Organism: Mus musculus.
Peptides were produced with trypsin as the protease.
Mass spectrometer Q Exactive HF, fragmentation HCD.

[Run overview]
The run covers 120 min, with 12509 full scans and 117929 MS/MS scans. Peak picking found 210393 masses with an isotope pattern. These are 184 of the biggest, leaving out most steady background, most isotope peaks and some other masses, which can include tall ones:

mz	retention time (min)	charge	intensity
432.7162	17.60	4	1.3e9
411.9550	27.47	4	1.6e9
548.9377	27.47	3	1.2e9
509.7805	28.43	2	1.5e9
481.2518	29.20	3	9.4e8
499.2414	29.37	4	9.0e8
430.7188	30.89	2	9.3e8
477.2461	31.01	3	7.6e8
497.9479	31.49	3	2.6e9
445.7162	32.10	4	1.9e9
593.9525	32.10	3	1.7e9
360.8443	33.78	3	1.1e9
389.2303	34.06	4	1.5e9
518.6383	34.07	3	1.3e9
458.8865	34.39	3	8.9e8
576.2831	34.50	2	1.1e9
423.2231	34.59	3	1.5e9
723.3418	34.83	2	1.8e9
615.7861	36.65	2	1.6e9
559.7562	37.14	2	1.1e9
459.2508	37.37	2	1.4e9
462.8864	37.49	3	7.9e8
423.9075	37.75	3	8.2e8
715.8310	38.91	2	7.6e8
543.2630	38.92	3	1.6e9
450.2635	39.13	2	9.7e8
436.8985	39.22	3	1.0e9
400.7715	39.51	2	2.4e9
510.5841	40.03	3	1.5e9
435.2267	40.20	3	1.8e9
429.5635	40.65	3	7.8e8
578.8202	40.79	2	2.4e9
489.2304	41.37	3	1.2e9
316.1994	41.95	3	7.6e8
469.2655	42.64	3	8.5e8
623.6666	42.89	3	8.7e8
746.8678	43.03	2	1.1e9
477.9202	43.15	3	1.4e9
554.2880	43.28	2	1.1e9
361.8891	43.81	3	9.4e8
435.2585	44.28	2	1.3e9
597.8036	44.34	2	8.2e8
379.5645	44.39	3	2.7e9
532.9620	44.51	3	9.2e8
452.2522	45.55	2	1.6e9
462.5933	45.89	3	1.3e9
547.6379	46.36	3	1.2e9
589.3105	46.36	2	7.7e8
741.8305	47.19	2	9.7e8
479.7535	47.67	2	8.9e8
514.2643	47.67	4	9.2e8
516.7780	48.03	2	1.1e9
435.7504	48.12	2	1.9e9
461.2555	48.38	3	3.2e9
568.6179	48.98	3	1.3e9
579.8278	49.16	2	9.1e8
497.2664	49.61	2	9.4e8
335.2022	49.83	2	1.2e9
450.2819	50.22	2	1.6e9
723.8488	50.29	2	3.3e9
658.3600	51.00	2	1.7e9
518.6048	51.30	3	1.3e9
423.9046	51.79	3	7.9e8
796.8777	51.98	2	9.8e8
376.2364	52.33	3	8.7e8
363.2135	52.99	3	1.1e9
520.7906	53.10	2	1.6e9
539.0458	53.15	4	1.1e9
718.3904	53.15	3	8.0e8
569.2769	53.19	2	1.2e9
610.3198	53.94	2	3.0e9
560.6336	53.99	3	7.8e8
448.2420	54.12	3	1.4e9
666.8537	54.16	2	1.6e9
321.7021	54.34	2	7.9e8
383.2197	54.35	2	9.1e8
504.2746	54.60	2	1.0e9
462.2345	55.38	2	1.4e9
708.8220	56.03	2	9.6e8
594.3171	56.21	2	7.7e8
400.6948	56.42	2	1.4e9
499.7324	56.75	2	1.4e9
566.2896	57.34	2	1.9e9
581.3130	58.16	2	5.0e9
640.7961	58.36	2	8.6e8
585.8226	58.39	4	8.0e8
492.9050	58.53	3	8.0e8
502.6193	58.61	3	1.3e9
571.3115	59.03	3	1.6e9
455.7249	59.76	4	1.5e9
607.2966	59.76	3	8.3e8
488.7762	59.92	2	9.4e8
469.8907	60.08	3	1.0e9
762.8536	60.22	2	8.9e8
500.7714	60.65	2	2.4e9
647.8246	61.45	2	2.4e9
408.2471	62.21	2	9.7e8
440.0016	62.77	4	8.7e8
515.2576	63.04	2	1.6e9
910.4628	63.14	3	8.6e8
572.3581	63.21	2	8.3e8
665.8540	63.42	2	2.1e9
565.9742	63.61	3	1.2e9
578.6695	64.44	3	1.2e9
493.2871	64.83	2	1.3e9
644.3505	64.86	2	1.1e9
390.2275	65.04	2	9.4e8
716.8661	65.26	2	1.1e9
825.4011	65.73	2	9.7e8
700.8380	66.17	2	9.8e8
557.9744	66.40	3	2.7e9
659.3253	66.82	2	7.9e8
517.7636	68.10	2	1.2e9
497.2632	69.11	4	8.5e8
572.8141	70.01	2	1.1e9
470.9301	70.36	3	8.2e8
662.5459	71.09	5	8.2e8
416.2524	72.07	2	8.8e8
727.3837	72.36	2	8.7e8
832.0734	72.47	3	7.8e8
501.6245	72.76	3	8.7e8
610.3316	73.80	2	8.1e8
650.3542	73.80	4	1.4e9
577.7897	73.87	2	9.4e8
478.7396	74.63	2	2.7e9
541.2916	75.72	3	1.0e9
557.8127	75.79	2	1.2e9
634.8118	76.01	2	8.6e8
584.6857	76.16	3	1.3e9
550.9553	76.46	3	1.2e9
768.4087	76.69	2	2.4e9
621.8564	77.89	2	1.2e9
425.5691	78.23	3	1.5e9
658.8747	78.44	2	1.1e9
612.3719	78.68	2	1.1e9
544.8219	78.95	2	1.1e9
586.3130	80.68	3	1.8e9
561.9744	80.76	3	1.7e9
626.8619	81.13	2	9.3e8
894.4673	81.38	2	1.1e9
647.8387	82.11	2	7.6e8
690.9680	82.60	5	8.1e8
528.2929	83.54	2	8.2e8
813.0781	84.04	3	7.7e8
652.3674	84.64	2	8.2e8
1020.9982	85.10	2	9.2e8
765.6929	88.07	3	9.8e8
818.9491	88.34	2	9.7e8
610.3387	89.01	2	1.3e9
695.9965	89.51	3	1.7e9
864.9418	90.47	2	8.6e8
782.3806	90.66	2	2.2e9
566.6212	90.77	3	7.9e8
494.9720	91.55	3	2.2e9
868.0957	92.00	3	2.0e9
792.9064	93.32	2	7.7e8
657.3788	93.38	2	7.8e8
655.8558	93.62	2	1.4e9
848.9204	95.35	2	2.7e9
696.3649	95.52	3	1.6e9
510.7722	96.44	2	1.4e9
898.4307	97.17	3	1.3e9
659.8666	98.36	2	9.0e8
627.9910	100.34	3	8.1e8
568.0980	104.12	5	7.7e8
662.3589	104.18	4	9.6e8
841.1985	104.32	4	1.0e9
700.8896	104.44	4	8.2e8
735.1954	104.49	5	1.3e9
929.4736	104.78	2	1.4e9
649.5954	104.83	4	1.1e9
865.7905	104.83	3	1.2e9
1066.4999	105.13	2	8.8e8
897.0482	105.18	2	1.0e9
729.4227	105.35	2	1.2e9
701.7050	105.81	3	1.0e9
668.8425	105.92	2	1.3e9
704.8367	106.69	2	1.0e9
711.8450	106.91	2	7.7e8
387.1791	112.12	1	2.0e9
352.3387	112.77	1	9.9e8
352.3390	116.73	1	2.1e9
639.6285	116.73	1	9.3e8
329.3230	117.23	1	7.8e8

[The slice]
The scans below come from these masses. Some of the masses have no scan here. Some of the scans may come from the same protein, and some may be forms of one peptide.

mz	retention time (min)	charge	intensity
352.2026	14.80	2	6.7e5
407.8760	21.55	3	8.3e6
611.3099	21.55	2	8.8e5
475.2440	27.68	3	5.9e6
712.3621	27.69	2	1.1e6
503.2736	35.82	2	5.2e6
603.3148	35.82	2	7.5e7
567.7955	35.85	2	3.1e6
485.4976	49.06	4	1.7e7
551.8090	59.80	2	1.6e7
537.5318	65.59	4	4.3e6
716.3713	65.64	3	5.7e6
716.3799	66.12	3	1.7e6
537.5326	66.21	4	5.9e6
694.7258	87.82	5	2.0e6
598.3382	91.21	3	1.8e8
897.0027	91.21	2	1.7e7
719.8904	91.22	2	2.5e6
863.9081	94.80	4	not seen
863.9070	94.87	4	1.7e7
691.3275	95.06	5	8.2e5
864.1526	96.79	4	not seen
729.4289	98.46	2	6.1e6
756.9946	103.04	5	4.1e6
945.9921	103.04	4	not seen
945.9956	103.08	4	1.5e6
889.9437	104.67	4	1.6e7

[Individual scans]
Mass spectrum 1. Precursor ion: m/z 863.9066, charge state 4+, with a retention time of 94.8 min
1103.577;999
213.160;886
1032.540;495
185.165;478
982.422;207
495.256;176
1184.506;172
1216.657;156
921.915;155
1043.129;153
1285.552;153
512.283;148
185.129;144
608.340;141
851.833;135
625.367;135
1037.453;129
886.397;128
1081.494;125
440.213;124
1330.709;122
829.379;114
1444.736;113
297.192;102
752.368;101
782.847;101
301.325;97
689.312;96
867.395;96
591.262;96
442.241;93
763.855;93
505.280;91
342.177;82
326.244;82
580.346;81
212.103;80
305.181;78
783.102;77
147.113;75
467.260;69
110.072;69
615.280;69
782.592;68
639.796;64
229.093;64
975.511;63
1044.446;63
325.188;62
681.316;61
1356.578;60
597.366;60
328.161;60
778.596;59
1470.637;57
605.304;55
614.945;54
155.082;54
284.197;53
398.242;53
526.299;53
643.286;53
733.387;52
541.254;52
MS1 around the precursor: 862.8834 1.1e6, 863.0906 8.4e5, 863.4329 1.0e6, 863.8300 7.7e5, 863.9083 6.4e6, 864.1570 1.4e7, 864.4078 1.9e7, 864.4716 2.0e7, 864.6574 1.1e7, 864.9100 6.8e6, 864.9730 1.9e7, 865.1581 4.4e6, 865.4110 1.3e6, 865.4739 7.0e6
Ions assigned:
- 147.113: y_1 +K
- 305.181: y_3 +GT
- 442.241: y_4 +H
- 605.304: y_5 +Y
- 752.368: y_6 +F
- 867.395: y_7 +D
- 982.422: y_8 +D
- 1081.494: y_9 +V
- 541.254: y_9 2+
- 1184.506: y_10 +C
- 1285.552: y_11 +T
- 643.286: y_11 2+
- 1356.578: y_12 +A
- 1470.637: y_13 +N
- 1043.129: y_28 3+
- 782.592: y_28 4+
- 213.160: b_2 +LV
- 326.244: b_3 +I
- 185.165: a_2
- 212.103: int. PGG
- 325.188: int. IPGG
- 440.213: int. PGGID
- 110.072: H immonium
- 782.847: y_28 4+ M+1
- 783.102: y_28 4+ M+2
Ranked matches:
1. LVIPGGIDTSTHFHQTFMNATCVDDFYHGTK - strong, 90%
Source protein: Dihydropyrimidinase-related protein 5 (Dpysl5, Q9EQF6)
Likely also present: LAVNNIAGIEEVNMIK, 2+, precursor 864.47. Ions: b_2 185.129, b_3 284.197, b_4 398.242, y_4 505.280, b_5 512.283, b_6 625.367, y_6 733.387, y_9 1032.540, y_10 1103.577, y_11 1216.657, y_12 1330.709

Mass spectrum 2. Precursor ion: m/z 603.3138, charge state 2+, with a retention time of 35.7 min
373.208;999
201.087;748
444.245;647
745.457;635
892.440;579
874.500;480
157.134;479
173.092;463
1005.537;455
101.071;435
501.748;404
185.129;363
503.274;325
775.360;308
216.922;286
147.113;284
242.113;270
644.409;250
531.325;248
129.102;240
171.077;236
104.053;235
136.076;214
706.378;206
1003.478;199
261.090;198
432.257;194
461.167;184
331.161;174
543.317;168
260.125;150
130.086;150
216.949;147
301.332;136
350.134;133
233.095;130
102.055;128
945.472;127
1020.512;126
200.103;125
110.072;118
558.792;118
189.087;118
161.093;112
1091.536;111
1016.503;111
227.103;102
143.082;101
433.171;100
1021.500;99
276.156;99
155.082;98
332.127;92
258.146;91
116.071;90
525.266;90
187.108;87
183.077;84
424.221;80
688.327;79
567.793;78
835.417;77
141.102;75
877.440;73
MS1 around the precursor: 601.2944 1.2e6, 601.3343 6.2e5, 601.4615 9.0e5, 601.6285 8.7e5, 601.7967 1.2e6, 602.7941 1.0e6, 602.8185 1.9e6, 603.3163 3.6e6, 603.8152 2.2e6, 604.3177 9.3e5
Ions assigned:
- 147.113: y_1 +K
- 276.156: y_2 +E
- 432.257: y_3 +R
- 531.325: y_4 +V
- 644.409: y_5 +L
- 745.457: y_6 +T
- 874.500: y_7 +E
- 1005.537: y_8 +M
- 503.274: y_8 2+
- 567.793: y_9 2+ +E
- 201.087: b_2 +AE
- 332.127: b_3 +M
- 461.167: b_4 +E
- 129.102: y_1-H2O
- 130.086: y_1-NH3
- 258.146: y_2-H2O
- 558.792: y_9-H2O 2+
- 183.077: b_2-H2O
- 173.092: a_2
- 102.055: E immonium
- 104.053: M immonium
Ranked matches:
1. AEMETLVREK - very strong, 99%
Source protein: Dihydropyrimidinase-related protein 5 (Dpysl5, Q9EQF6)

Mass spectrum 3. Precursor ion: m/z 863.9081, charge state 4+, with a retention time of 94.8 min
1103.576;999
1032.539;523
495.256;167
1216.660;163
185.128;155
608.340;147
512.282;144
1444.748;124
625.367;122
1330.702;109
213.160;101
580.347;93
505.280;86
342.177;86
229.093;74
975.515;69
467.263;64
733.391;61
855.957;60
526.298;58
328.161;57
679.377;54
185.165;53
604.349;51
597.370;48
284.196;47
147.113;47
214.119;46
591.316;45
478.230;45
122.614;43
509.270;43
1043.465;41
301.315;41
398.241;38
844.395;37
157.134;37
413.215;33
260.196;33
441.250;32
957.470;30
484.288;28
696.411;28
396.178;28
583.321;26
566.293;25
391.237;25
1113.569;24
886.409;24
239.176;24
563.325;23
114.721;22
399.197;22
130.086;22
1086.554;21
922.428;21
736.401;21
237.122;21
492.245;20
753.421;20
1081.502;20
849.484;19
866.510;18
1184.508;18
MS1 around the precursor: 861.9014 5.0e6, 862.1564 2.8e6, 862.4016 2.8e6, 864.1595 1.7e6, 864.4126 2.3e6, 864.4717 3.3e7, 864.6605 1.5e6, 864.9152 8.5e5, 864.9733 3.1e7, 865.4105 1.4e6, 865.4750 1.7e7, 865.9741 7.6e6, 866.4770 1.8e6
The same precursor as scan 1 and at about the same time. Shared peaks include scan 1's b_2, y_1, y_9 and y_10.
Ions assigned:
- 147.113: y_1 +K
- 1081.502: y_9
- 1184.508: y_10 +C
- 213.160: b_2 +LV
- 866.510: b_9
- 130.086: y_1-NH3
- 185.165: a_2
Ranked matches:
1. LVIPGGIDTSTHFHQTFMNATCVDDFYHGTK - weak, 60%
2. another sequence or form - weak, 40%
Source protein: Dihydropyrimidinase-related protein 5 (Dpysl5, Q9EQF6), if the peptide is right
Likely also present: LAVNNIAGIEEVNMIK, 2+, precursor 864.47. Ions: b_2 185.128, y_2 260.196, b_3 284.196, y_3 391.237, b_4 398.241, y_4 505.280, b_5 512.282, y_5 604.349, b_6 625.367, b_7 696.411, y_6 733.391, y_9 1032.539, y_10 1103.576, y_11 1216.660, y_12 1330.702, y_13 1444.748

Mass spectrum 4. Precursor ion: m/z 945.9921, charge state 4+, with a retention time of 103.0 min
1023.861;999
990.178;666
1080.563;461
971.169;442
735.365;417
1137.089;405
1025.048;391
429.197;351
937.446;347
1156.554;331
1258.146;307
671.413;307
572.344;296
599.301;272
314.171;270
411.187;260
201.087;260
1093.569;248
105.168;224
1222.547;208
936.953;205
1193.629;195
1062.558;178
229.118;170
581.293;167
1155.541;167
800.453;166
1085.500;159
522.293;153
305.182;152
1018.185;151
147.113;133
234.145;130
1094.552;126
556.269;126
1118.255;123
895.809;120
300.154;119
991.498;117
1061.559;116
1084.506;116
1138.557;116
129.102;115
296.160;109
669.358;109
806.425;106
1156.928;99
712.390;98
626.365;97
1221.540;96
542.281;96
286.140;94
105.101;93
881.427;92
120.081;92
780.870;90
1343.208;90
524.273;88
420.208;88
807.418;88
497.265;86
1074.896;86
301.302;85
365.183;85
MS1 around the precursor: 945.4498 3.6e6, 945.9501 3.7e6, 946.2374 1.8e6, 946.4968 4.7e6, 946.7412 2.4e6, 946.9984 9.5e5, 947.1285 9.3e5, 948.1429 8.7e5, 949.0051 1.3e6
Ions assigned:
- 626.365: y_11 2+
- 1025.048: y_18 2+
- 1093.569: y_19 2+ +H
- 1137.089: y_20 2+ +S
- 1193.629: y_21 2+ +I
- 1258.146: y_22 2+ +E
- 1343.208: y_24 2+ +GI
- 895.809: y_24 3+
- 971.169: y_26 3+ +PE
- 990.178: y_27 3+ +G
- 1023.861: y_28 3+ +T
- 1061.559: y_29 3+ +I
- 1080.563: y_30 3+ +G
- 1118.255: y_31 3+ +L
- 201.087: b_2 +EA
- 314.171: b_3 +L
- 429.197: b_4 +D
- 542.281: b_5 +L
- 599.301: b_6 +G
- 712.390: b_7 +I
- 296.160: b_3-H2O
- 411.187: b_4-H2O
- 524.273: b_5-H2O
- 581.293: b_6-H2O
- 1156.554: b_22-H2O 2+
- 229.118: int. LD
- 286.140: int. DLG
- 300.154: int. ALD
Ranked matches:
1. EALDLGITGPEGIEISHPEELEAEATHRVITIANR - strong, 90%
Source protein: Dihydropyrimidinase-related protein 5 (Dpysl5, Q9EQF6)

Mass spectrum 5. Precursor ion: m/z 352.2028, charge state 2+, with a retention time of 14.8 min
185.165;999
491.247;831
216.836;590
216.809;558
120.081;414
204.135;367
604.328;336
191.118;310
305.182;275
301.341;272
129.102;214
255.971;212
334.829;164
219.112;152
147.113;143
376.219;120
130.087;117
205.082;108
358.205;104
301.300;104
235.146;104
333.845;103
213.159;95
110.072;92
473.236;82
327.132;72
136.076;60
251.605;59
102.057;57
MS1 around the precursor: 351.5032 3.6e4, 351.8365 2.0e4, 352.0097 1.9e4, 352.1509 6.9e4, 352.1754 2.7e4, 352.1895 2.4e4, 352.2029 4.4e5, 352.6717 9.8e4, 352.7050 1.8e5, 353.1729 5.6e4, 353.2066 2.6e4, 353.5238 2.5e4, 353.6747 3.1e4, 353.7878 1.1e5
Ions assigned:
- 147.113: y_1 +K
- 204.135: y_2 +G
- 305.182: y_3 +T
- 376.219: y_4 +A
- 491.247: y_5 +D
- 604.328: y_6 +I
- 213.159: b_2 +VI
- 129.102: y_1-H2O
- 130.087: y_1-NH3
- 358.205: y_4-H2O
- 473.236: y_5-H2O
- 185.165: a_2
Ranked matches:
1. VIDATGK - strong, 95%
Source protein: Dihydropyrimidinase-related protein 5 (Dpysl5, Q9EQF6)

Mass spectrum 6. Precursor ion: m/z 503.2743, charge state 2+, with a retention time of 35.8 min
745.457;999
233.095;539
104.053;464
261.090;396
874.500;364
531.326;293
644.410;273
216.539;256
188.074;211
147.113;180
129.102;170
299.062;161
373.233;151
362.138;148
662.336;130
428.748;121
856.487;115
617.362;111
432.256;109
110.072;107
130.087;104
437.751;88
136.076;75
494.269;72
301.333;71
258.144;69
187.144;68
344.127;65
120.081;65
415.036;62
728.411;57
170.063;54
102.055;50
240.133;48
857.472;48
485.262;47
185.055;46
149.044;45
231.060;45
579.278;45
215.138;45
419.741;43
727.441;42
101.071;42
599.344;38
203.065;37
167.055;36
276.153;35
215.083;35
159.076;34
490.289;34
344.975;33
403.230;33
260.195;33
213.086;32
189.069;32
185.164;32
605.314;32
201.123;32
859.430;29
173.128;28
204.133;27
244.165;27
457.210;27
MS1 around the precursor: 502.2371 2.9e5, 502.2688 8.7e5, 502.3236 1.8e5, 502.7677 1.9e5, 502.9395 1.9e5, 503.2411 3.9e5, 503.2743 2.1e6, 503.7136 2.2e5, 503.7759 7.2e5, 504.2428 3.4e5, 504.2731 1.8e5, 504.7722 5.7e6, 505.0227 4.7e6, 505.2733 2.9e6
Compared with scan 2, the neutral mass is about 200.08 Da lighter. Recurring here: scan 2's y_1, y_2, y_3, y_4, y_5, y_6 and y_7. Moved by the same mass: that scan's b_4 to 261.090 (b_2 here).
Ions assigned:
- 147.113: y_1 +K
- 276.153: y_2 +E
- 432.256: y_3 +R
- 531.326: y_4 +V
- 644.410: y_5 +L
- 745.457: y_6 +T
- 373.233: y_6 2+
- 874.500: y_7 +E
- 437.751: y_7 2+
- 261.090: b_2 +ME
- 362.138: b_3 +T
- 859.430: b_7
- 129.102: y_1-H2O
- 130.087: y_1-NH3
- 258.144: y_2-H2O
- 727.441: y_6-H2O
- 856.487: y_7-H2O
- 857.472: y_7-NH3
- 428.748: y_7-H2O 2+
- 344.127: b_3-H2O
- 457.210: b_4-H2O
- 233.095: a_2
- 494.269: p-H2O 2+
- 187.144: int. TL-CO
- 215.138: int. TL
- 102.055: E immonium
- 104.053: M immonium
Ranked matches:
1. METLVREK - very strong, 99%
Source protein: Dihydropyrimidinase-related protein 5 (Dpysl5, Q9EQF6)

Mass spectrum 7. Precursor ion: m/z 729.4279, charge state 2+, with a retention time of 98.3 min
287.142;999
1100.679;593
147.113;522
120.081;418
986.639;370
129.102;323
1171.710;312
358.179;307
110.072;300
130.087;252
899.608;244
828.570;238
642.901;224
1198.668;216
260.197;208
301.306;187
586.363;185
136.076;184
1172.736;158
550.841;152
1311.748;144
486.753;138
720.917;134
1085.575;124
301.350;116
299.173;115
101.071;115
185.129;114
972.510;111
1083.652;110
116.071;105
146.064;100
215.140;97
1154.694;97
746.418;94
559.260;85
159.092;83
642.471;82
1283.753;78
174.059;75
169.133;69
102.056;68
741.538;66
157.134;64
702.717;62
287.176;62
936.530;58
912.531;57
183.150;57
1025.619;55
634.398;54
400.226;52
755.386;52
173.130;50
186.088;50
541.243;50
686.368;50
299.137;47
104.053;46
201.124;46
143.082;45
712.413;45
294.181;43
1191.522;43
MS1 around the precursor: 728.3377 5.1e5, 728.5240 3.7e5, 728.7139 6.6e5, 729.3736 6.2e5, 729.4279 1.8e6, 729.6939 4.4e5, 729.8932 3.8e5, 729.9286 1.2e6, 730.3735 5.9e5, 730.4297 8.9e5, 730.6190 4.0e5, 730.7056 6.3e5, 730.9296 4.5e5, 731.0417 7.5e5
Ions assigned:
- 147.113: y_1 +K
- 260.197: y_2 +I
- 642.471: y_5 +RIL
- 741.538: y_6 +V
- 828.570: y_7 +S
- 899.608: y_8 +A
- 986.639: y_9 +S
- 1100.679: y_10 +N
- 550.841: y_10 2+
- 1171.710: y_11 +A
- 586.363: y_11 2+
- 642.901: y_12 2+ +L
- 174.059: b_1 +(ac)-M
- 287.142: b_2 +L
- 358.179: b_3 +A
- 559.260: b_5 +NS
- 972.510: b_9
- 486.753: b_9 2+
- 1085.575: b_10 +I
- 1198.668: b_11 +L
- 1311.748: b_12 +I
- 129.102: y_1-H2O
- 130.087: y_1-NH3
- 1083.652: y_10-NH3
- 1154.694: y_11-NH3
- 634.398: y_12-NH3 2+
- 541.243: b_5-H2O
- 146.064: a_1
- 1283.753: a_12
- 720.917: p-NH3 2+
- 157.134: int. LA-CO
- 185.129: int. LA
- 186.088: int. AN
- 299.173: int. LAN
- 104.053: M immonium
Ranked matches:
1. (ac)-MLANSASVRILIK - very strong, 99%
Source protein: Dihydropyrimidinase-related protein 5 (Dpysl5, Q9EQF6)

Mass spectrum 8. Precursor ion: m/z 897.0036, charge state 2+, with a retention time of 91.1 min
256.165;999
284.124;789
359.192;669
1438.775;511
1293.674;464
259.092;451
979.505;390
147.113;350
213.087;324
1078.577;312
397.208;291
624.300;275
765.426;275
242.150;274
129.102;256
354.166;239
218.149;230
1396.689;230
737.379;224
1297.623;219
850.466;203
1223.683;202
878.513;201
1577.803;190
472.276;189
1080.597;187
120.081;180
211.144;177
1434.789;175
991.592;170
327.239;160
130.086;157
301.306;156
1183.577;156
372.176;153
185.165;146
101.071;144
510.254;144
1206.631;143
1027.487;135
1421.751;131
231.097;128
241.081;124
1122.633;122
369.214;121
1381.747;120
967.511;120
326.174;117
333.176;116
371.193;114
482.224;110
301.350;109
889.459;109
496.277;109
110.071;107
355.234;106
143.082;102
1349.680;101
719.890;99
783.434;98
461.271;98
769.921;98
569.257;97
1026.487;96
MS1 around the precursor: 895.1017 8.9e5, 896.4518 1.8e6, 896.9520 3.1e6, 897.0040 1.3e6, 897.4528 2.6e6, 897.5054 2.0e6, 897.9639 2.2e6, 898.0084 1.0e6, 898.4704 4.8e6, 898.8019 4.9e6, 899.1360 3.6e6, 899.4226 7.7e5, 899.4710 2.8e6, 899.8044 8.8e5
Ions assigned:
- 147.113: y_1 +K
- 359.192: y_3 +PD
- 472.276: y_4 +L
- 765.426: y_7 +GHV
- 878.513: y_8 +I
- 991.592: y_9 +I
- 1122.633: y_10 +M
- 1223.683: y_11 +T
- 1381.747: y_13 +GT
- 1438.775: y_14 +G
- 719.890: y_14 2+
- 143.082: b_2 +AA
- 256.165: b_3 +L
- 355.234: b_4 +V
- 129.102: y_1-H2O
- 130.086: y_1-NH3
- 1421.751: y_14-NH3
- 327.239: a_4
- 110.071: H immonium
Ranked matches:
1. AALVGGTTMIIGHVLPDK - very strong, 99%
Source protein: Dihydropyrimidinase-related protein 5 (Dpysl5, Q9EQF6)
Likely also present: EELQSQVELLNSFEK, 2+, precursor 896.95. Ions: b_2 259.092, b_3 372.176, y_4 510.254, y_5 624.300, y_6 737.379, y_7 850.466, y_8 979.505, y_9 1078.577, y_10 1206.631, y_11 1293.674

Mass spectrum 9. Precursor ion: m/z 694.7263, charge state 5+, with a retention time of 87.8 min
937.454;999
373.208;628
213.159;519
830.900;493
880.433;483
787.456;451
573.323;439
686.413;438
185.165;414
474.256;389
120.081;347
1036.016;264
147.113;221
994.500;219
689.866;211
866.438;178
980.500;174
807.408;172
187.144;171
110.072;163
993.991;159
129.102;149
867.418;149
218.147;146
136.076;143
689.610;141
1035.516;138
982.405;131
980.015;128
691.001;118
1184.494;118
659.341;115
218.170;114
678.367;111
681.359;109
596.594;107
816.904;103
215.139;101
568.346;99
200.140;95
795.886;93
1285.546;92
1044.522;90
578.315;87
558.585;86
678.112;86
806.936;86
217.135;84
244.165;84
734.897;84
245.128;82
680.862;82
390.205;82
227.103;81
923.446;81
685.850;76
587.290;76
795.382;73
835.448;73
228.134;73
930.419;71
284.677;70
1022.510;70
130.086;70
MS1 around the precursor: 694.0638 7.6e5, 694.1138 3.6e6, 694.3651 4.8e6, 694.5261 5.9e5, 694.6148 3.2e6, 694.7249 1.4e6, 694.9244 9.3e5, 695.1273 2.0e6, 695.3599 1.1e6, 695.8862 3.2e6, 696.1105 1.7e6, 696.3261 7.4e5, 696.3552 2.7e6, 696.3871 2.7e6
Ions assigned:
- 147.113: y_1 +K
- 1184.494: y_10
- 1285.546: y_11 +T
- 213.159: b_2 +LV
- 129.102: y_1-H2O
- 130.086: y_1-NH3
- 587.290: y_5-H2O
- 185.165: a_2
- 110.072: H immonium
- 120.081: F immonium
- 136.076: Y immonium
Ranked matches:
1. LVIP(ox)GGIDTSTHFHQTFMNATCVDDFYHGTK picked at isotope +1 - very weak, 30%
2. LVIPGGIDTSTHFHQTFM(ox)NATCVDDFYHGTK picked at isotope +1 - very weak, 25%
3. another sequence or form - weak, 45%
Same sequence; the site is what is uncertain.
Source protein: Dihydropyrimidinase-related protein 5 (Dpysl5, Q9EQF6), if the peptide is right

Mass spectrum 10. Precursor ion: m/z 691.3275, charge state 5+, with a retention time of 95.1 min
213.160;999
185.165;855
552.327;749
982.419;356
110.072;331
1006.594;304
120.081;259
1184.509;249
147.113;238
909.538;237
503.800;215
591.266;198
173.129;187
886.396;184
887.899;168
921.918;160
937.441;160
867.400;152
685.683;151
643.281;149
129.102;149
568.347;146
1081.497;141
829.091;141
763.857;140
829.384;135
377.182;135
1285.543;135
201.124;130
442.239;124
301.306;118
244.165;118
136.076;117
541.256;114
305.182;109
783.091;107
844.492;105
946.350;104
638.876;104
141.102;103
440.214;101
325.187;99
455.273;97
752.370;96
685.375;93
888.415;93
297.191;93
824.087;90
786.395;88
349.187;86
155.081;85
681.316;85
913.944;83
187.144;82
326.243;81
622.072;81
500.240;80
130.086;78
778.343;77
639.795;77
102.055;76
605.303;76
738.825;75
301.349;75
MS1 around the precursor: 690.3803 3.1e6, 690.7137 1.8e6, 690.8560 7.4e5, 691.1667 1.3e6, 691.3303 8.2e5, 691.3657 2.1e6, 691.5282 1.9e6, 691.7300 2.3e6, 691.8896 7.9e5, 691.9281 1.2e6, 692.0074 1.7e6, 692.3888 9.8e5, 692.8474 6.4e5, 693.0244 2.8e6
The same neutral mass as scan 1, at another charge and at about the same time. Shared peaks include that scan's y_6, y_7, y_8, y_9, y_9 2+, y_10, y_11 and y_11 2+.
Ions assigned:
- 147.113: y_1 +K
- 305.182: y_3 +GT
- 442.239: y_4 +H
- 605.303: y_5 +Y
- 752.370: y_6 +F
- 867.400: y_7 +D
- 982.419: y_8 +D
- 1081.497: y_9 +V
- 541.256: y_9 2+
- 1184.509: y_10 +C
- 1285.543: y_11 +T
- 643.281: y_11 2+
- 213.160: b_2 +LV
- 326.243: b_3 +I
- 129.102: y_1-H2O
- 130.086: y_1-NH3
- 185.165: a_2
- 155.081: int. PG
- 325.187: int. IPGG
- 377.182: int. QTF
- 440.214: int. PGGID
- 110.072: H immonium
- 120.081: F immonium
- 136.076: Y immonium
Ranked matches:
1. LVIPGGIDTSTHFHQTFMNATCVDDFYHGTK - strong, 90%
Source protein: Dihydropyrimidinase-related protein 5 (Dpysl5, Q9EQF6)

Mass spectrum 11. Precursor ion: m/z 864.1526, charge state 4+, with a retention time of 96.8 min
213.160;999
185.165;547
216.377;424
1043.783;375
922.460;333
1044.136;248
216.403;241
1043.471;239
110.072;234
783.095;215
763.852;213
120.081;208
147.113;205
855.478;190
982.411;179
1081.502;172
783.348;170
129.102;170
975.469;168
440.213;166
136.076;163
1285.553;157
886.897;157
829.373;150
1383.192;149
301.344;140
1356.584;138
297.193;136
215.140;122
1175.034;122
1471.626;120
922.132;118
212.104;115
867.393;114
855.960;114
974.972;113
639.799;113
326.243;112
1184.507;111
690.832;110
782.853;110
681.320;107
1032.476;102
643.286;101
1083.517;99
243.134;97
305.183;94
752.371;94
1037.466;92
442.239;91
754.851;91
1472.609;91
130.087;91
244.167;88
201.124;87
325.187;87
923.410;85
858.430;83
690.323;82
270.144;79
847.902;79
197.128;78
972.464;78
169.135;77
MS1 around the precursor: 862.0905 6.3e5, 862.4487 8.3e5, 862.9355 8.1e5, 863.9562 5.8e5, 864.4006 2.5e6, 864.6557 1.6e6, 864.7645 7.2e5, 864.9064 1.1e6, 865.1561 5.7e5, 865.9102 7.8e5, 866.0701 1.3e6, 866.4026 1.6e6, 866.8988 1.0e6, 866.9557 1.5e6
Compared with scan 10, this peptide measures about 0.98 Da heavier. The peaks in common include scan 10's y_4, y_6, y_7, y_8, y_9, y_10, y_11 and y_11 2+.
Ions assigned:
- 147.113: y_1 +K
- 305.183: y_3 +GT
- 442.239: y_4 +H
- 752.371: y_6 +FY
- 867.393: y_7 +D
- 982.411: y_8 +D
- 1081.502: y_9 +V
- 1184.507: y_10 +C
- 1285.553: y_11 +T
- 643.286: y_11 2+
- 1356.584: y_12 +A
- 1471.626: y_13 +N(deam)
- 1043.471: y_28 3+
- 213.160: b_2 +LV
- 326.243: b_3 +I
- 129.102: y_1-H2O
- 130.087: y_1-NH3
- 185.165: a_2
- 212.104: int. PGG
- 325.187: int. IPGG
- 440.213: int. PGGID
- 110.072: H immonium
- 120.081: F immonium
- 136.076: Y immonium
Ranked matches:
1. LVIPGGIDTSTHFHQTFMN(deam)ATCVDDFYHGTK - moderate, 80%
2. another sequence or form - very weak, 20%
Source protein: Dihydropyrimidinase-related protein 5 (Dpysl5, Q9EQF6), if the peptide is right

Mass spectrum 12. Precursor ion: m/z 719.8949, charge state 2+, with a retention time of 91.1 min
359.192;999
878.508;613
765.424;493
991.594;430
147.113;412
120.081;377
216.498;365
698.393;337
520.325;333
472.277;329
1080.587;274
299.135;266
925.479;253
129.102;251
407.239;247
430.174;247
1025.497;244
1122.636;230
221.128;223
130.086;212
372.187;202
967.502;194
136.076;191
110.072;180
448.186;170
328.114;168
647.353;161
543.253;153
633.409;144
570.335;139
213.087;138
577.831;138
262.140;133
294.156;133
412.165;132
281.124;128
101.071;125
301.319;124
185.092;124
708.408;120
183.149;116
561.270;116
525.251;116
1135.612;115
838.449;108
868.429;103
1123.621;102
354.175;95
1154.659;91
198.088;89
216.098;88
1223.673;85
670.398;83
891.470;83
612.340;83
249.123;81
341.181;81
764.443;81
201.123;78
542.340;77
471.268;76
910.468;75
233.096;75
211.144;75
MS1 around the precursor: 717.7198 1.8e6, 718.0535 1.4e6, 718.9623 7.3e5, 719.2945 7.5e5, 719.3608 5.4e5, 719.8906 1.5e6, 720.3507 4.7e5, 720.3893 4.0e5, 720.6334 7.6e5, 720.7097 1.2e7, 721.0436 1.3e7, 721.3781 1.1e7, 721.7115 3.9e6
Against scan 8, this peptide measures about 354.22 Da lighter. The two peak together, so the shorter may have broken off the longer in the ion source. Recurring here: scan 8's y_1, y_3, y_4, y_7, y_8, y_9, y_10 and y_11.
Ions assigned:
- 147.113: y_1 +K
- 262.140: y_2 +D
- 359.192: y_3 +P
- 472.277: y_4 +L
- 708.408: y_6 +HV
- 765.424: y_7 +G
- 878.508: y_8 +I
- 991.594: y_9 +I
- 1122.636: y_10 +M
- 1223.673: y_11 +T
- 612.340: y_11 2+
- 216.098: b_3 +GGT
- 448.186: b_5 +TM
- 561.270: b_6 +I
- 868.429: b_9 +IGH
- 967.502: b_10 +V
- 1080.587: b_11 +L
- 129.102: y_1-H2O
- 130.086: y_1-NH3
- 341.181: y_3-H2O
- 198.088: b_3-H2O
- 299.135: b_4-H2O
- 430.174: b_5-H2O
- 183.149: int. LP-CO
- 185.092: int. PD-CO
- 211.144: int. LP
- 213.087: int. PD
- 233.096: int. TM
- 294.156: int. GHV
- 407.239: int. IGHV
- 110.072: H immonium
Ranked matches:
1. GGTTMIIGHVLPDK - strong, 90%
Source protein: Dihydropyrimidinase-related protein 5 (Dpysl5, Q9EQF6)

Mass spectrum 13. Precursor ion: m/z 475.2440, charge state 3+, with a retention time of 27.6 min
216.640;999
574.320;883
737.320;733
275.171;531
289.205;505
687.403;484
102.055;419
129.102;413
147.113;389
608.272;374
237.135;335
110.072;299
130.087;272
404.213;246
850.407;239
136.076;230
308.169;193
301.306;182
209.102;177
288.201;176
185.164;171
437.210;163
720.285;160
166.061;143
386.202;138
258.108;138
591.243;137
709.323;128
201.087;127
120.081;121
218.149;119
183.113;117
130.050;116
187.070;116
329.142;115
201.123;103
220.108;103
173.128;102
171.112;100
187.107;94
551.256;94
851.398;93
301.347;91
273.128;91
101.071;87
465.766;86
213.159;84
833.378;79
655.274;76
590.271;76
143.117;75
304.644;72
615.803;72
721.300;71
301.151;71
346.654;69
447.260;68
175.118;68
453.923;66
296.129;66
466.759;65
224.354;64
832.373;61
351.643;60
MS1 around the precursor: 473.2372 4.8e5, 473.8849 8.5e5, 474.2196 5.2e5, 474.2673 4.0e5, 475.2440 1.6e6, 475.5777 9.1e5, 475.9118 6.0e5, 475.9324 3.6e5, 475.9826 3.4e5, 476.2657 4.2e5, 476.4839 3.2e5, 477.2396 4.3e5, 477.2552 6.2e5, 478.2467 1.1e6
Ions assigned:
- 147.113: y_1 +K
- 218.149: y_2 +A
- 275.171: y_3 +G
- 404.213: y_4 +E
- 574.320: y_6 +VA
- 687.403: y_7 +L
- 237.135: b_2 +VH
- 308.169: b_3 +A
- 437.210: b_4 +E
- 551.256: b_5 +N
- 608.272: b_6 +G
- 304.644: b_6 2+
- 737.320: b_7 +E
- 850.407: b_8 +L
- 129.102: y_1-H2O
- 130.087: y_1-NH3
- 201.123: y_2-NH3
- 386.202: y_4-H2O
- 590.271: b_6-H2O
- 591.243: b_6-NH3
- 296.129: b_6-NH3 2+
- 720.285: b_7-NH3
- 833.378: b_8-NH3
- 709.323: a_7
- 143.117: int. VA-CO
- 171.112: int. VA
- 185.164: int. LV-CO
- 187.070: int. GE
- 201.087: int. AE
- 209.102: int. HA
- 213.159: int. LV
- 258.108: int. AEG
- 329.142: int. AEGA
- 102.055: E immonium
- 110.072: H immonium
Ranked matches:
1. VHAENGELVAEGAK - very strong, 99%
Source protein: Dihydropyrimidinase-related protein 5 (Dpysl5, Q9EQF6)

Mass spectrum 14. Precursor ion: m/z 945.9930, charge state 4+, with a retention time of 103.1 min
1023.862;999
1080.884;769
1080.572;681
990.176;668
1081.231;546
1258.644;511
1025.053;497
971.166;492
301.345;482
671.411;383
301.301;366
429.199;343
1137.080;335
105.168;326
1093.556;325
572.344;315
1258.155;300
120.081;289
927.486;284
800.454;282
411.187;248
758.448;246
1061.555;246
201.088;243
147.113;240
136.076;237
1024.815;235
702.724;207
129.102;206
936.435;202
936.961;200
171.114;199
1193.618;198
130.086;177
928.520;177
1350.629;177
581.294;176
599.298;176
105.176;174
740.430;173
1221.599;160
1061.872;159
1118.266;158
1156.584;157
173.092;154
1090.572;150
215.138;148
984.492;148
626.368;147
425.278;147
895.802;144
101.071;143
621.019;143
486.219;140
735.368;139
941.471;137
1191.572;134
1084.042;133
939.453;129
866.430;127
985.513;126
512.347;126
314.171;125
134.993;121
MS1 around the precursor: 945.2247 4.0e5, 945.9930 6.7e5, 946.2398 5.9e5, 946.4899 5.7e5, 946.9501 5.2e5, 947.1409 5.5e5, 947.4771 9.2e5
Same precursor as scan 4 and at about the same time. The peaks in common include that scan's y_22 2+, y_24 3+, y_26 3+, y_27 3+, y_28 3+, y_29 3+, y_30 3+ and y_31 3+.
Ions assigned:
- 626.368: y_11 2+
- 1025.053: y_18 2+
- 1093.556: y_19 2+ +H
- 1137.080: y_20 2+ +S
- 1193.618: y_21 2+ +I
- 1258.155: y_22 2+ +E
- 895.802: y_24 3+ +GI
- 971.166: y_26 3+ +PE
- 990.176: y_27 3+ +G
- 1023.862: y_28 3+ +T
- 1061.555: y_29 3+ +I
- 1080.572: y_30 3+ +G
- 1118.266: y_31 3+ +L
- 1156.584: y_32 3+ +D
- 201.088: b_2 +EA
- 314.171: b_3 +L
- 429.199: b_4 +D
- 599.298: b_6 +LG
- 411.187: b_4-H2O
- 581.294: b_6-H2O
- 173.092: a_2
- 941.471: p-H2O 4+
- 171.114: int. LG
- 215.138: int. IT
Ranked matches:
1. EALDLGITGPEGIEISHPEELEAEATHRVITIANR - strong, 90%
Source protein: Dihydropyrimidinase-related protein 5 (Dpysl5, Q9EQF6)

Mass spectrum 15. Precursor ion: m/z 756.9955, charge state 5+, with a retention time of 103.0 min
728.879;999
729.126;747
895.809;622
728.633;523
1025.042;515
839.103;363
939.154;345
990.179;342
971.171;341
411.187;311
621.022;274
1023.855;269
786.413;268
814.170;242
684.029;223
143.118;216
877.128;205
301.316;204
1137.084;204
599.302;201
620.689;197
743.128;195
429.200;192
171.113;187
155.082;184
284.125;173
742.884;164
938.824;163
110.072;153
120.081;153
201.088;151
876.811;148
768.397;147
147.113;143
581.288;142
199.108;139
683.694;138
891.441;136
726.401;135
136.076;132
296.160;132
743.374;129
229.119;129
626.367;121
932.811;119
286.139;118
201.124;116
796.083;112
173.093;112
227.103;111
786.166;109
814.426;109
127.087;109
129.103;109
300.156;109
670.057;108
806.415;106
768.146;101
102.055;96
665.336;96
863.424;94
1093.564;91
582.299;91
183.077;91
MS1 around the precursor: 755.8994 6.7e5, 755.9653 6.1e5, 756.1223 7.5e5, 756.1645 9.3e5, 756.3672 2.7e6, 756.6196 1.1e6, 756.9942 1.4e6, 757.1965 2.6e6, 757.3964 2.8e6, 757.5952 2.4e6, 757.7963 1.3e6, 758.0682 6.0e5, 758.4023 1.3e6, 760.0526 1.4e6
Same neutral mass as scan 14, at another charge and at about the same time. Recurring here: that scan's y_11 2+, y_18 2+, y_19 2+, y_20 2+, y_24 3+, y_26 3+, y_27 3+ and y_28 3+.
Ions assigned:
- 626.367: y_11 2+
- 726.401: y_13 2+ +AE
- 1025.042: y_18 2+
- 683.694: y_18 3+
- 1093.564: y_19 2+ +H
- 1137.084: y_20 2+ +S
- 796.083: y_21 3+ +I
- 839.103: y_22 3+ +E
- 876.811: y_23 3+ +I
- 895.809: y_24 3+ +G
- 938.824: y_25 3+ +E
- 971.171: y_26 3+ +P
- 990.179: y_27 3+ +G
- 1023.855: y_28 3+ +T
- 201.088: b_2 +EA
- 429.200: b_4 +LD
- 599.302: b_6 +LG
- 183.077: b_2-H2O
- 296.160: b_3-H2O
- 411.187: b_4-H2O
- 581.288: b_6-H2O
- 102.055: a_1
- 173.093: a_2
- 284.125: int. GPE
- 286.139: int. DLG
- 300.156: int. ALD
- 110.072: H immonium
- 684.029: y_18 3+ M+1
- 939.154: y_25 3+ M+1
Ranked matches:
1. EALDLGITGPEGIEISHPEELEAEATHRVITIANR - strong, 90%
Source protein: Dihydropyrimidinase-related protein 5 (Dpysl5, Q9EQF6)

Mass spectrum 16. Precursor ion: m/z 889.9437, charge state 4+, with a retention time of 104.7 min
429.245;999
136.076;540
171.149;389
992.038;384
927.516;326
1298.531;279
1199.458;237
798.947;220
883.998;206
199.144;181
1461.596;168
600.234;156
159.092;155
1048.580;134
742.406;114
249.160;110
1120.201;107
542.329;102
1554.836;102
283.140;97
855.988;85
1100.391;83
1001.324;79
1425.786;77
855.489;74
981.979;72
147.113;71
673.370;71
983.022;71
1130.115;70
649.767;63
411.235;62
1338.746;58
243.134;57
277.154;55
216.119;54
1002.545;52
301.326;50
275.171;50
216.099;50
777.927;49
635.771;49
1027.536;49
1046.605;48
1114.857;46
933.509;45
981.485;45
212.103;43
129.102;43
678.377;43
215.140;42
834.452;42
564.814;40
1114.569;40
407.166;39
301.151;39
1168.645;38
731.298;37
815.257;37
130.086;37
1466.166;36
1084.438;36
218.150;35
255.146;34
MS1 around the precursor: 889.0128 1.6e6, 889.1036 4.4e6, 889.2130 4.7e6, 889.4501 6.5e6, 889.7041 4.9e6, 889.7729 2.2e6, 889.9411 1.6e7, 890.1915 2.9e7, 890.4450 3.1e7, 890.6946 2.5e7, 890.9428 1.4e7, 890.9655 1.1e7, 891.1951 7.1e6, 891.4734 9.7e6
Ions assigned:
- 147.113: y_1 +K
- 218.150: y_2 +A
- 275.171: y_3 +G
- 429.245: y_5 +PG
- 542.329: y_6 +I
- 673.370: y_7 +M
- 564.814: y_11 2+
- 678.377: y_13 2+ +QV
- 742.406: y_14 2+ +Q
- 798.947: y_15 2+ +I
- 855.489: y_16 2+ +I
- 883.998: y_17 2+ +G
- 927.516: y_18 2+ +S
- 992.038: y_19 2+ +E
- 1048.580: y_20 2+ +I
- 1130.115: y_21 2+ +Y
- 1120.201: y_31 3+
- 199.144: b_2 +VV
- 1084.438: b_10
- 1199.458: b_11 +D
- 600.234: b_11 2+
- 1298.531: b_12 +V
- 649.767: b_12 2+
- 1461.596: b_13 +Y
- 731.298: b_13 2+
- 129.102: y_1-H2O
- 130.086: y_1-NH3
- 171.149: a_2
- 212.103: int. PGG
- 215.140: int. IE-CO
- 243.134: int. IE
- 249.160: int. YI-CO
- 277.154: int. YI
- 283.140: int. PGGA
- 136.076: Y immonium
- 855.988: y_16 2+ M+1
Ranked matches:
1. VVNDDCTHEADVYIESGIIQQVGRELMIPGGAK - very strong, 99%
Source protein: Dihydropyrimidinase-related protein 5 (Dpysl5, Q9EQF6)

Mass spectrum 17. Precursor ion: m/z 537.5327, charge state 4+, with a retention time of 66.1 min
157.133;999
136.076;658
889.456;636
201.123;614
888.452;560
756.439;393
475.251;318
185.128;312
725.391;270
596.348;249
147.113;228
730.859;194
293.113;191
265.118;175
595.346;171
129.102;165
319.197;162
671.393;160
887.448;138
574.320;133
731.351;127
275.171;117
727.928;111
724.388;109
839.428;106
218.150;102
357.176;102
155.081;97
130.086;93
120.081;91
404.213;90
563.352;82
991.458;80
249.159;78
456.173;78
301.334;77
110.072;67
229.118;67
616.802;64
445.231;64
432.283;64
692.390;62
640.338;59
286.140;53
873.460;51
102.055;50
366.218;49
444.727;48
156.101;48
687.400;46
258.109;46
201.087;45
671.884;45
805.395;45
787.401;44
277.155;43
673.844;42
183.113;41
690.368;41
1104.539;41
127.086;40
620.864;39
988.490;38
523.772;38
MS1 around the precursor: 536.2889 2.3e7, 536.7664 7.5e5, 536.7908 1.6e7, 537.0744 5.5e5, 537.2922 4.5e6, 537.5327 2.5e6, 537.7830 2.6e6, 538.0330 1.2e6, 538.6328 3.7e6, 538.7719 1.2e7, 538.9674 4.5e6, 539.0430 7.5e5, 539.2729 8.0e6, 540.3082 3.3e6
Relative to scan 13, this peptide measures about 723.39 Da heavier. The peaks in common include scan 13's y_1, y_2, y_3, y_4, y_6 and y_7.
Ions assigned:
- 147.113: y_1 +K
- 218.150: y_2 +A
- 275.171: y_3 +G
- 404.213: y_4 +E
- 475.251: y_5 +A
- 574.320: y_6 +V
- 687.400: y_7 +L
- 873.460: y_9 +GE
- 988.490: y_10 +N(deam)
- 839.428: y_16 2+
- 640.338: y_19 3+ +GAI
- 229.118: b_2 +DI
- 286.140: b_3 +G
- 357.176: b_4 +A
- 730.859: b_14 2+
- 787.401: b_15 2+ +L
- 129.102: y_1-H2O
- 130.086: y_1-NH3
- 201.123: a_2
- 258.109: int. AEG
- 690.368: int. PRVHAE
- 102.055: E immonium
- 110.072: H immonium
Ranked matches:
1. DIGAIPRVHAEN(deam)GELVAEGAK - strong, 90%
Source protein: Dihydropyrimidinase-related protein 5 (Dpysl5, Q9EQF6)

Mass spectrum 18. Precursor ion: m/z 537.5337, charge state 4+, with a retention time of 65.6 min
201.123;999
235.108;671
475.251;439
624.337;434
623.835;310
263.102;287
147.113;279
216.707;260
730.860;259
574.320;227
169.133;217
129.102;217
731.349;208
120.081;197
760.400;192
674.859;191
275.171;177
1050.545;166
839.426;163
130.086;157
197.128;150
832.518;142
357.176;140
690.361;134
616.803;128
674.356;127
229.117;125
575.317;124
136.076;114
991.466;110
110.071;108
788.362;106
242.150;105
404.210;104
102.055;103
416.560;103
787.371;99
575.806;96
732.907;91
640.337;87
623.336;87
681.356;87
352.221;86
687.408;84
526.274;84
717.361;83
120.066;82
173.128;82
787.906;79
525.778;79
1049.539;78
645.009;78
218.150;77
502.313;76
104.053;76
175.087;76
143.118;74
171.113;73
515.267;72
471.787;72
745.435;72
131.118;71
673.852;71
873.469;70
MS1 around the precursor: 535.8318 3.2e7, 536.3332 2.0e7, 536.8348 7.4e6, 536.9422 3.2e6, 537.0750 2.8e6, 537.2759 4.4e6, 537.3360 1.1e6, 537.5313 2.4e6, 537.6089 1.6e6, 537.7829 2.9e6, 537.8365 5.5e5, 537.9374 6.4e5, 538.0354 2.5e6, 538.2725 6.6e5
Same precursor as scan 17. Recurring here: that scan's y_3, y_4, y_5, y_6, y_7, y_9, y_16 2+ and y_19 3+.
Ions assigned:
- 147.113: y_1 +K
- 218.150: y_2 +A
- 275.171: y_3 +G
- 404.210: y_4 +E
- 475.251: y_5 +A
- 574.320: y_6 +V
- 687.408: y_7 +L
- 873.469: y_9 +GE
- 839.426: y_16 2+
- 640.337: y_19 3+ +GAI
- 229.117: b_2 +DI
- 357.176: b_4 +GA
- 730.860: b_14 2+
- 129.102: y_1-H2O
- 130.086: y_1-NH3
- 201.123: a_2
- 242.150: int. IGA
- 102.055: E immonium
- 110.071: H immonium
Ranked matches:
1. DIGAIPRVHAEN(deam)GELVAEGAK - strong, 90%
Source protein: Dihydropyrimidinase-related protein 5 (Dpysl5, Q9EQF6)

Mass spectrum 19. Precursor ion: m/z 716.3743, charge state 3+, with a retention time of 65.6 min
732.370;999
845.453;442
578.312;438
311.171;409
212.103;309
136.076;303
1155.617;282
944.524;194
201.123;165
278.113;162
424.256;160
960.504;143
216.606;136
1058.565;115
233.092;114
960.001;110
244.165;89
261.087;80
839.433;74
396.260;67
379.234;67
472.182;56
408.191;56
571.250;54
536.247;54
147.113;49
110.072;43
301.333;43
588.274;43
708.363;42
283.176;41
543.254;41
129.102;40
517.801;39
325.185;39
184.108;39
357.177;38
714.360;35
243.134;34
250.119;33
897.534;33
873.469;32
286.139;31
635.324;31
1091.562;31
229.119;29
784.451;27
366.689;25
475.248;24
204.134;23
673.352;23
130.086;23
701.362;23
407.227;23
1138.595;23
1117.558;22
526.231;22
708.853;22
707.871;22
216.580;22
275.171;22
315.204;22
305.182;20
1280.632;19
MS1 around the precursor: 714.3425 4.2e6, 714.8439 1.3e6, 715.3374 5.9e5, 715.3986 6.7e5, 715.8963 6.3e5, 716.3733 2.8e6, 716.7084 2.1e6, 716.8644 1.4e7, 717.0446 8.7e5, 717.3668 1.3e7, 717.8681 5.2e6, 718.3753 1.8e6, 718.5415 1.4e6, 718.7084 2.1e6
Same neutral mass as scan 17, in a different charge state. The peaks in common include that scan's b_2, b_3, b_4, y_1, y_3, y_5, y_9 and y_16 2+.
Ions assigned:
- 147.113: y_1 +K
- 275.171: y_3 +GA
- 475.248: y_5 +AE
- 873.469: y_9
- 839.433: y_16 2+
- 960.001: y_19 2+ +GAI
- 229.119: b_2 +DI
- 286.139: b_3 +G
- 357.177: b_4 +A
- 129.102: y_1-H2O
- 130.086: y_1-NH3
- 201.123: a_2
- 110.072: H immonium
- 960.504: y_19 2+ M+1
Ranked matches:
1. DIGAIPRVHAEN(deam)GELVAEGAK - moderate, 80%
2. another sequence or form - very weak, 20%
Source protein: Dihydropyrimidinase-related protein 5 (Dpysl5, Q9EQF6), if the peptide is right

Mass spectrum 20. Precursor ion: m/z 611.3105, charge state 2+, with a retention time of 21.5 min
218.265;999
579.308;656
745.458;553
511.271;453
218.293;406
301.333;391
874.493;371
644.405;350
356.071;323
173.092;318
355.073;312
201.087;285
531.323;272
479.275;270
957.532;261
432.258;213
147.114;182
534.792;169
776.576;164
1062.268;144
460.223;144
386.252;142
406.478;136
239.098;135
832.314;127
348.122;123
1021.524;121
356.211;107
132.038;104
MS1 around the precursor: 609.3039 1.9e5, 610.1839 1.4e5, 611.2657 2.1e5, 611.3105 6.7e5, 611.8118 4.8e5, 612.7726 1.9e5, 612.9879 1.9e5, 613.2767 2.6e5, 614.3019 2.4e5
Relative to scan 2, the neutral mass is about 15.99 Da heavier. Shared peaks include scan 2's b_2, y_1, y_3, y_4, y_5, y_6 and y_7. Shifted by that mass, divided by the ion's charge: scan 2's b_3 to 348.122, y_8 to 1021.524, y_8 2+ to 511.271.
Ions assigned:
- 147.114: y_1 +K
- 432.258: y_3 +RE
- 531.323: y_4 +V
- 644.405: y_5 +L
- 745.458: y_6 +T
- 874.493: y_7 +E
- 1021.524: y_8 +M(ox)
- 511.271: y_8 2+
- 201.087: b_2 +AE
- 348.122: b_3 +M(ox)
- 957.532: y_8-CH4SO
- 479.275: y_8-CH4SO 2+
- 173.092: a_2
- 579.308: p-CH4SO 2+
Ranked matches:
1. AEM(ox)ETLVREK - very strong, 99%
Source protein: Dihydropyrimidinase-related protein 5 (Dpysl5, Q9EQF6)

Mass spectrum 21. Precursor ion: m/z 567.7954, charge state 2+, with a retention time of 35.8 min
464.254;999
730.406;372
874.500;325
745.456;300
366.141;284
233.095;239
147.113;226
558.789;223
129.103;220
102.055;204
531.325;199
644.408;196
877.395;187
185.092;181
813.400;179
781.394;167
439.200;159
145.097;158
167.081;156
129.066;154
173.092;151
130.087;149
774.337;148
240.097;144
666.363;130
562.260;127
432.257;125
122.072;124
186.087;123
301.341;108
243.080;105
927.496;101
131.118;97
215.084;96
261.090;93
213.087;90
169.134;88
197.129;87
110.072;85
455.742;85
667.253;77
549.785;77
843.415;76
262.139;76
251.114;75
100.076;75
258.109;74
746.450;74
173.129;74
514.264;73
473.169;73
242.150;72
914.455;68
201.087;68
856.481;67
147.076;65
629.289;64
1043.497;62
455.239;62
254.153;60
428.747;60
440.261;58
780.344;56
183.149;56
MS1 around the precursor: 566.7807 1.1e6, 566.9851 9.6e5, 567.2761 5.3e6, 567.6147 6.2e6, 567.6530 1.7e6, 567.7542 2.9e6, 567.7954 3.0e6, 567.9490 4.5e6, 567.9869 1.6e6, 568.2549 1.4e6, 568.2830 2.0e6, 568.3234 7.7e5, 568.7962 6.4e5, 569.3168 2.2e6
Against scan 2, this peptide measures about 71.04 Da lighter. The peaks in common include that scan's y_1, y_3, y_4, y_5, y_6 and y_7. Moved by the same mass: that scan's b_3 to 261.090 (b_2 here).
Ions assigned:
- 147.113: y_1 +K
- 432.257: y_3 +RE
- 531.325: y_4 +V
- 644.408: y_5 +L
- 745.456: y_6 +T
- 874.500: y_7 +E
- 261.090: b_2 +EM
- 129.103: y_1-H2O
- 130.087: y_1-NH3
- 856.481: y_7-H2O
- 428.747: y_7-H2O 2+
- 243.080: b_2-H2O
- 473.169: b_4-H2O
- 102.055: a_1
- 233.095: a_2
- 558.789: p-H2O 2+
Ranked matches:
1. EMETLVREK - very strong, 99%
Source protein: Dihydropyrimidinase-related protein 5 (Dpysl5, Q9EQF6)

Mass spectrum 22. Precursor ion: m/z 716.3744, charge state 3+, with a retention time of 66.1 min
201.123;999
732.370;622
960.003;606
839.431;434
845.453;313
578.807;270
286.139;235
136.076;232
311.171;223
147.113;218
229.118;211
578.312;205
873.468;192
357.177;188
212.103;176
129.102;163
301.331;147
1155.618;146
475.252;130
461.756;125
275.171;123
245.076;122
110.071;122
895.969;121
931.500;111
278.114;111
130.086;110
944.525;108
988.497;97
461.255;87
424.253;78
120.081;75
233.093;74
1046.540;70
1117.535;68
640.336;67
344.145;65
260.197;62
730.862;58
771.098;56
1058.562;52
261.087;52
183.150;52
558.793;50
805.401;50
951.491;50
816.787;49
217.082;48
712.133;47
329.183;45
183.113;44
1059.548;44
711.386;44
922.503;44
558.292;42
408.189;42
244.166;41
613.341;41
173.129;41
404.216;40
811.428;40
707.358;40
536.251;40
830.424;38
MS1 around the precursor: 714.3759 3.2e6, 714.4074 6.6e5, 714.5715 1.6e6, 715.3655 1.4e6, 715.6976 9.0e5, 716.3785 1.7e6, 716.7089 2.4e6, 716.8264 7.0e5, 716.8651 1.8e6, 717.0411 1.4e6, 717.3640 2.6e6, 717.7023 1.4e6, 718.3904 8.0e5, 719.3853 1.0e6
Same neutral mass as scan 17, at another charge and at about the same time. Recurring here: scan 17's y_1, y_3, y_4, y_5, y_9, y_10, y_16 2+ and y_19 3+.
Ions assigned:
- 147.113: y_1 +K
- 275.171: y_3 +GA
- 404.216: y_4 +E
- 475.252: y_5 +A
- 873.468: y_9
- 988.497: y_10 +N(deam)
- 1117.535: y_11 +E
- 839.431: y_16 2+
- 895.969: y_17 2+ +I
- 931.500: y_18 2+ +A
- 960.003: y_19 2+ +G
- 640.336: y_19 3+
- 229.118: b_2 +DI
- 286.139: b_3 +G
- 357.177: b_4 +A
- 730.862: b_14 2+
- 129.102: y_1-H2O
- 130.086: y_1-NH3
- 830.424: y_16-H2O 2+
- 951.491: y_19-NH3 2+
- 201.123: a_2
- 329.183: a_4
- 217.082: int. EN(deam)-CO
- 245.076: int. EN(deam)
- 110.071: H immonium
Ranked matches:
1. DIGAIPRVHAEN(deam)GELVAEGAK - very strong, 99%
Source protein: Dihydropyrimidinase-related protein 5 (Dpysl5, Q9EQF6)

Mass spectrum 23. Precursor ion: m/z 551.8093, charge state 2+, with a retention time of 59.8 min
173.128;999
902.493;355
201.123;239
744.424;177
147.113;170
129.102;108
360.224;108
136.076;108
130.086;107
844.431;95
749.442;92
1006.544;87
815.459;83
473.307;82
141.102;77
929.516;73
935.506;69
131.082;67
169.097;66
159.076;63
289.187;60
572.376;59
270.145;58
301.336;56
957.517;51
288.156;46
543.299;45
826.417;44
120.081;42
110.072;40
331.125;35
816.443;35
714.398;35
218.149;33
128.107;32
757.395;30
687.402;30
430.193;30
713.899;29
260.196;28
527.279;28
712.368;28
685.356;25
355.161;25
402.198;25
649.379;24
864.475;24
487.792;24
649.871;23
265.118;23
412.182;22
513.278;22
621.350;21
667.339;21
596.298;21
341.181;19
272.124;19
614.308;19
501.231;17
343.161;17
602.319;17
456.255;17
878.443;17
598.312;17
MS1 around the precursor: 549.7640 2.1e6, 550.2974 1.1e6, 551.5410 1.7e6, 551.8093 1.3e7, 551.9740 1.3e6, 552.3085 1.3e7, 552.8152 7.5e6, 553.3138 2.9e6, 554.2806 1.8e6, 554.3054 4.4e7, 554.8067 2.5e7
Ions assigned:
- 147.113: y_1 +K
- 218.149: y_2 +A
- 289.187: y_3 +A
- 360.224: y_4 +A
- 473.307: y_5 +I
- 572.376: y_6 +V
- 687.402: y_7 +D
- 744.424: y_8 +G
- 815.459: y_9 +A
- 902.493: y_10 +S
- 201.123: b_2 +SI
- 288.156: b_3 +S
- 129.102: y_1-H2O
- 130.086: y_1-NH3
- 270.145: b_3-H2O
- 341.181: b_4-H2O
- 173.128: a_2
- 543.299: p-NH3 2+
- 131.082: int. SA-CO
- 159.076: int. SA
- 272.124: int. GDV
- 331.125: int. SAGD
- 343.161: int. AGDV
Ranked matches:
1. SISAGDVIAAAK - very strong, 99%
Source protein: Dihydropyrimidinase-related protein 5 (Dpysl5, Q9EQF6)

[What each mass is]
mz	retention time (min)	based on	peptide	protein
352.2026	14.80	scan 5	VIDATGK	Dpysl5
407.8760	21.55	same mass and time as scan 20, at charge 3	AEM(ox)ETLVREK	Dpysl5
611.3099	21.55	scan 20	AEM(ox)ETLVREK	Dpysl5
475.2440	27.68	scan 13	VHAENGELVAEGAK	Dpysl5
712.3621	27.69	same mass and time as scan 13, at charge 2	VHAENGELVAEGAK	Dpysl5
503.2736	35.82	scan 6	METLVREK	Dpysl5
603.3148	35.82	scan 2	AEMETLVREK	Dpysl5
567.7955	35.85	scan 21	EMETLVREK	Dpysl5
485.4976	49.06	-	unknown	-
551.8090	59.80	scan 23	SISAGDVIAAAK	Dpysl5
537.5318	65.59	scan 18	DIGAIPRVHAEN(deam)GELVAEGAK	Dpysl5
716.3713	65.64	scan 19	DIGAIPRVHAEN(deam)GELVAEGAK (uncertain)	Dpysl5, if the peptide is right
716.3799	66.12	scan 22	DIGAIPRVHAEN(deam)GELVAEGAK	Dpysl5
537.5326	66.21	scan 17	DIGAIPRVHAEN(deam)GELVAEGAK	Dpysl5
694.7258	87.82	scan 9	LVIP(ox)GGIDTSTHFHQTFMNATCVDDFYHGTK picked at isotope +1 (only a guess)	Dpysl5, if the peptide is right
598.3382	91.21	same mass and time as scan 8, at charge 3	AALVGGTTMIIGHVLPDK	Dpysl5
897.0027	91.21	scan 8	AALVGGTTMIIGHVLPDK	Dpysl5
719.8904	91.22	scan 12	GGTTMIIGHVLPDK	Dpysl5
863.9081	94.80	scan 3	LVIPGGIDTSTHFHQTFMNATCVDDFYHGTK (uncertain)	Dpysl5, if the peptide is right
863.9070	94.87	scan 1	LVIPGGIDTSTHFHQTFMNATCVDDFYHGTK	Dpysl5
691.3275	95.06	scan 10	LVIPGGIDTSTHFHQTFMNATCVDDFYHGTK	Dpysl5
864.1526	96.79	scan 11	LVIPGGIDTSTHFHQTFMN(deam)ATCVDDFYHGTK (uncertain)	Dpysl5, if the peptide is right
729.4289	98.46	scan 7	(ac)-MLANSASVRILIK	Dpysl5
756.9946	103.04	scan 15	EALDLGITGPEGIEISHPEELEAEATHRVITIANR	Dpysl5
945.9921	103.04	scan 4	EALDLGITGPEGIEISHPEELEAEATHRVITIANR	Dpysl5
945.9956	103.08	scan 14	EALDLGITGPEGIEISHPEELEAEATHRVITIANR	Dpysl5
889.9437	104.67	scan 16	VVNDDCTHEADVYIESGIIQQVGRELMIPGGAK	Dpysl5

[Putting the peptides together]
- Scans 1, 2, 4, 5, 6, 7, 8, 10, 12, 13, 14, 15, 16, 17, 18, 20, 21, 22 and 23: 13 peptides of Dihydropyrimidinase-related protein 5 (Dpysl5, Q9EQF6). These scans cover residues 1-13, 17-105, 143-152, 183-238 and 250-261 of its 564 residues. Scans 3, 9, 11 and 19 may belong here too.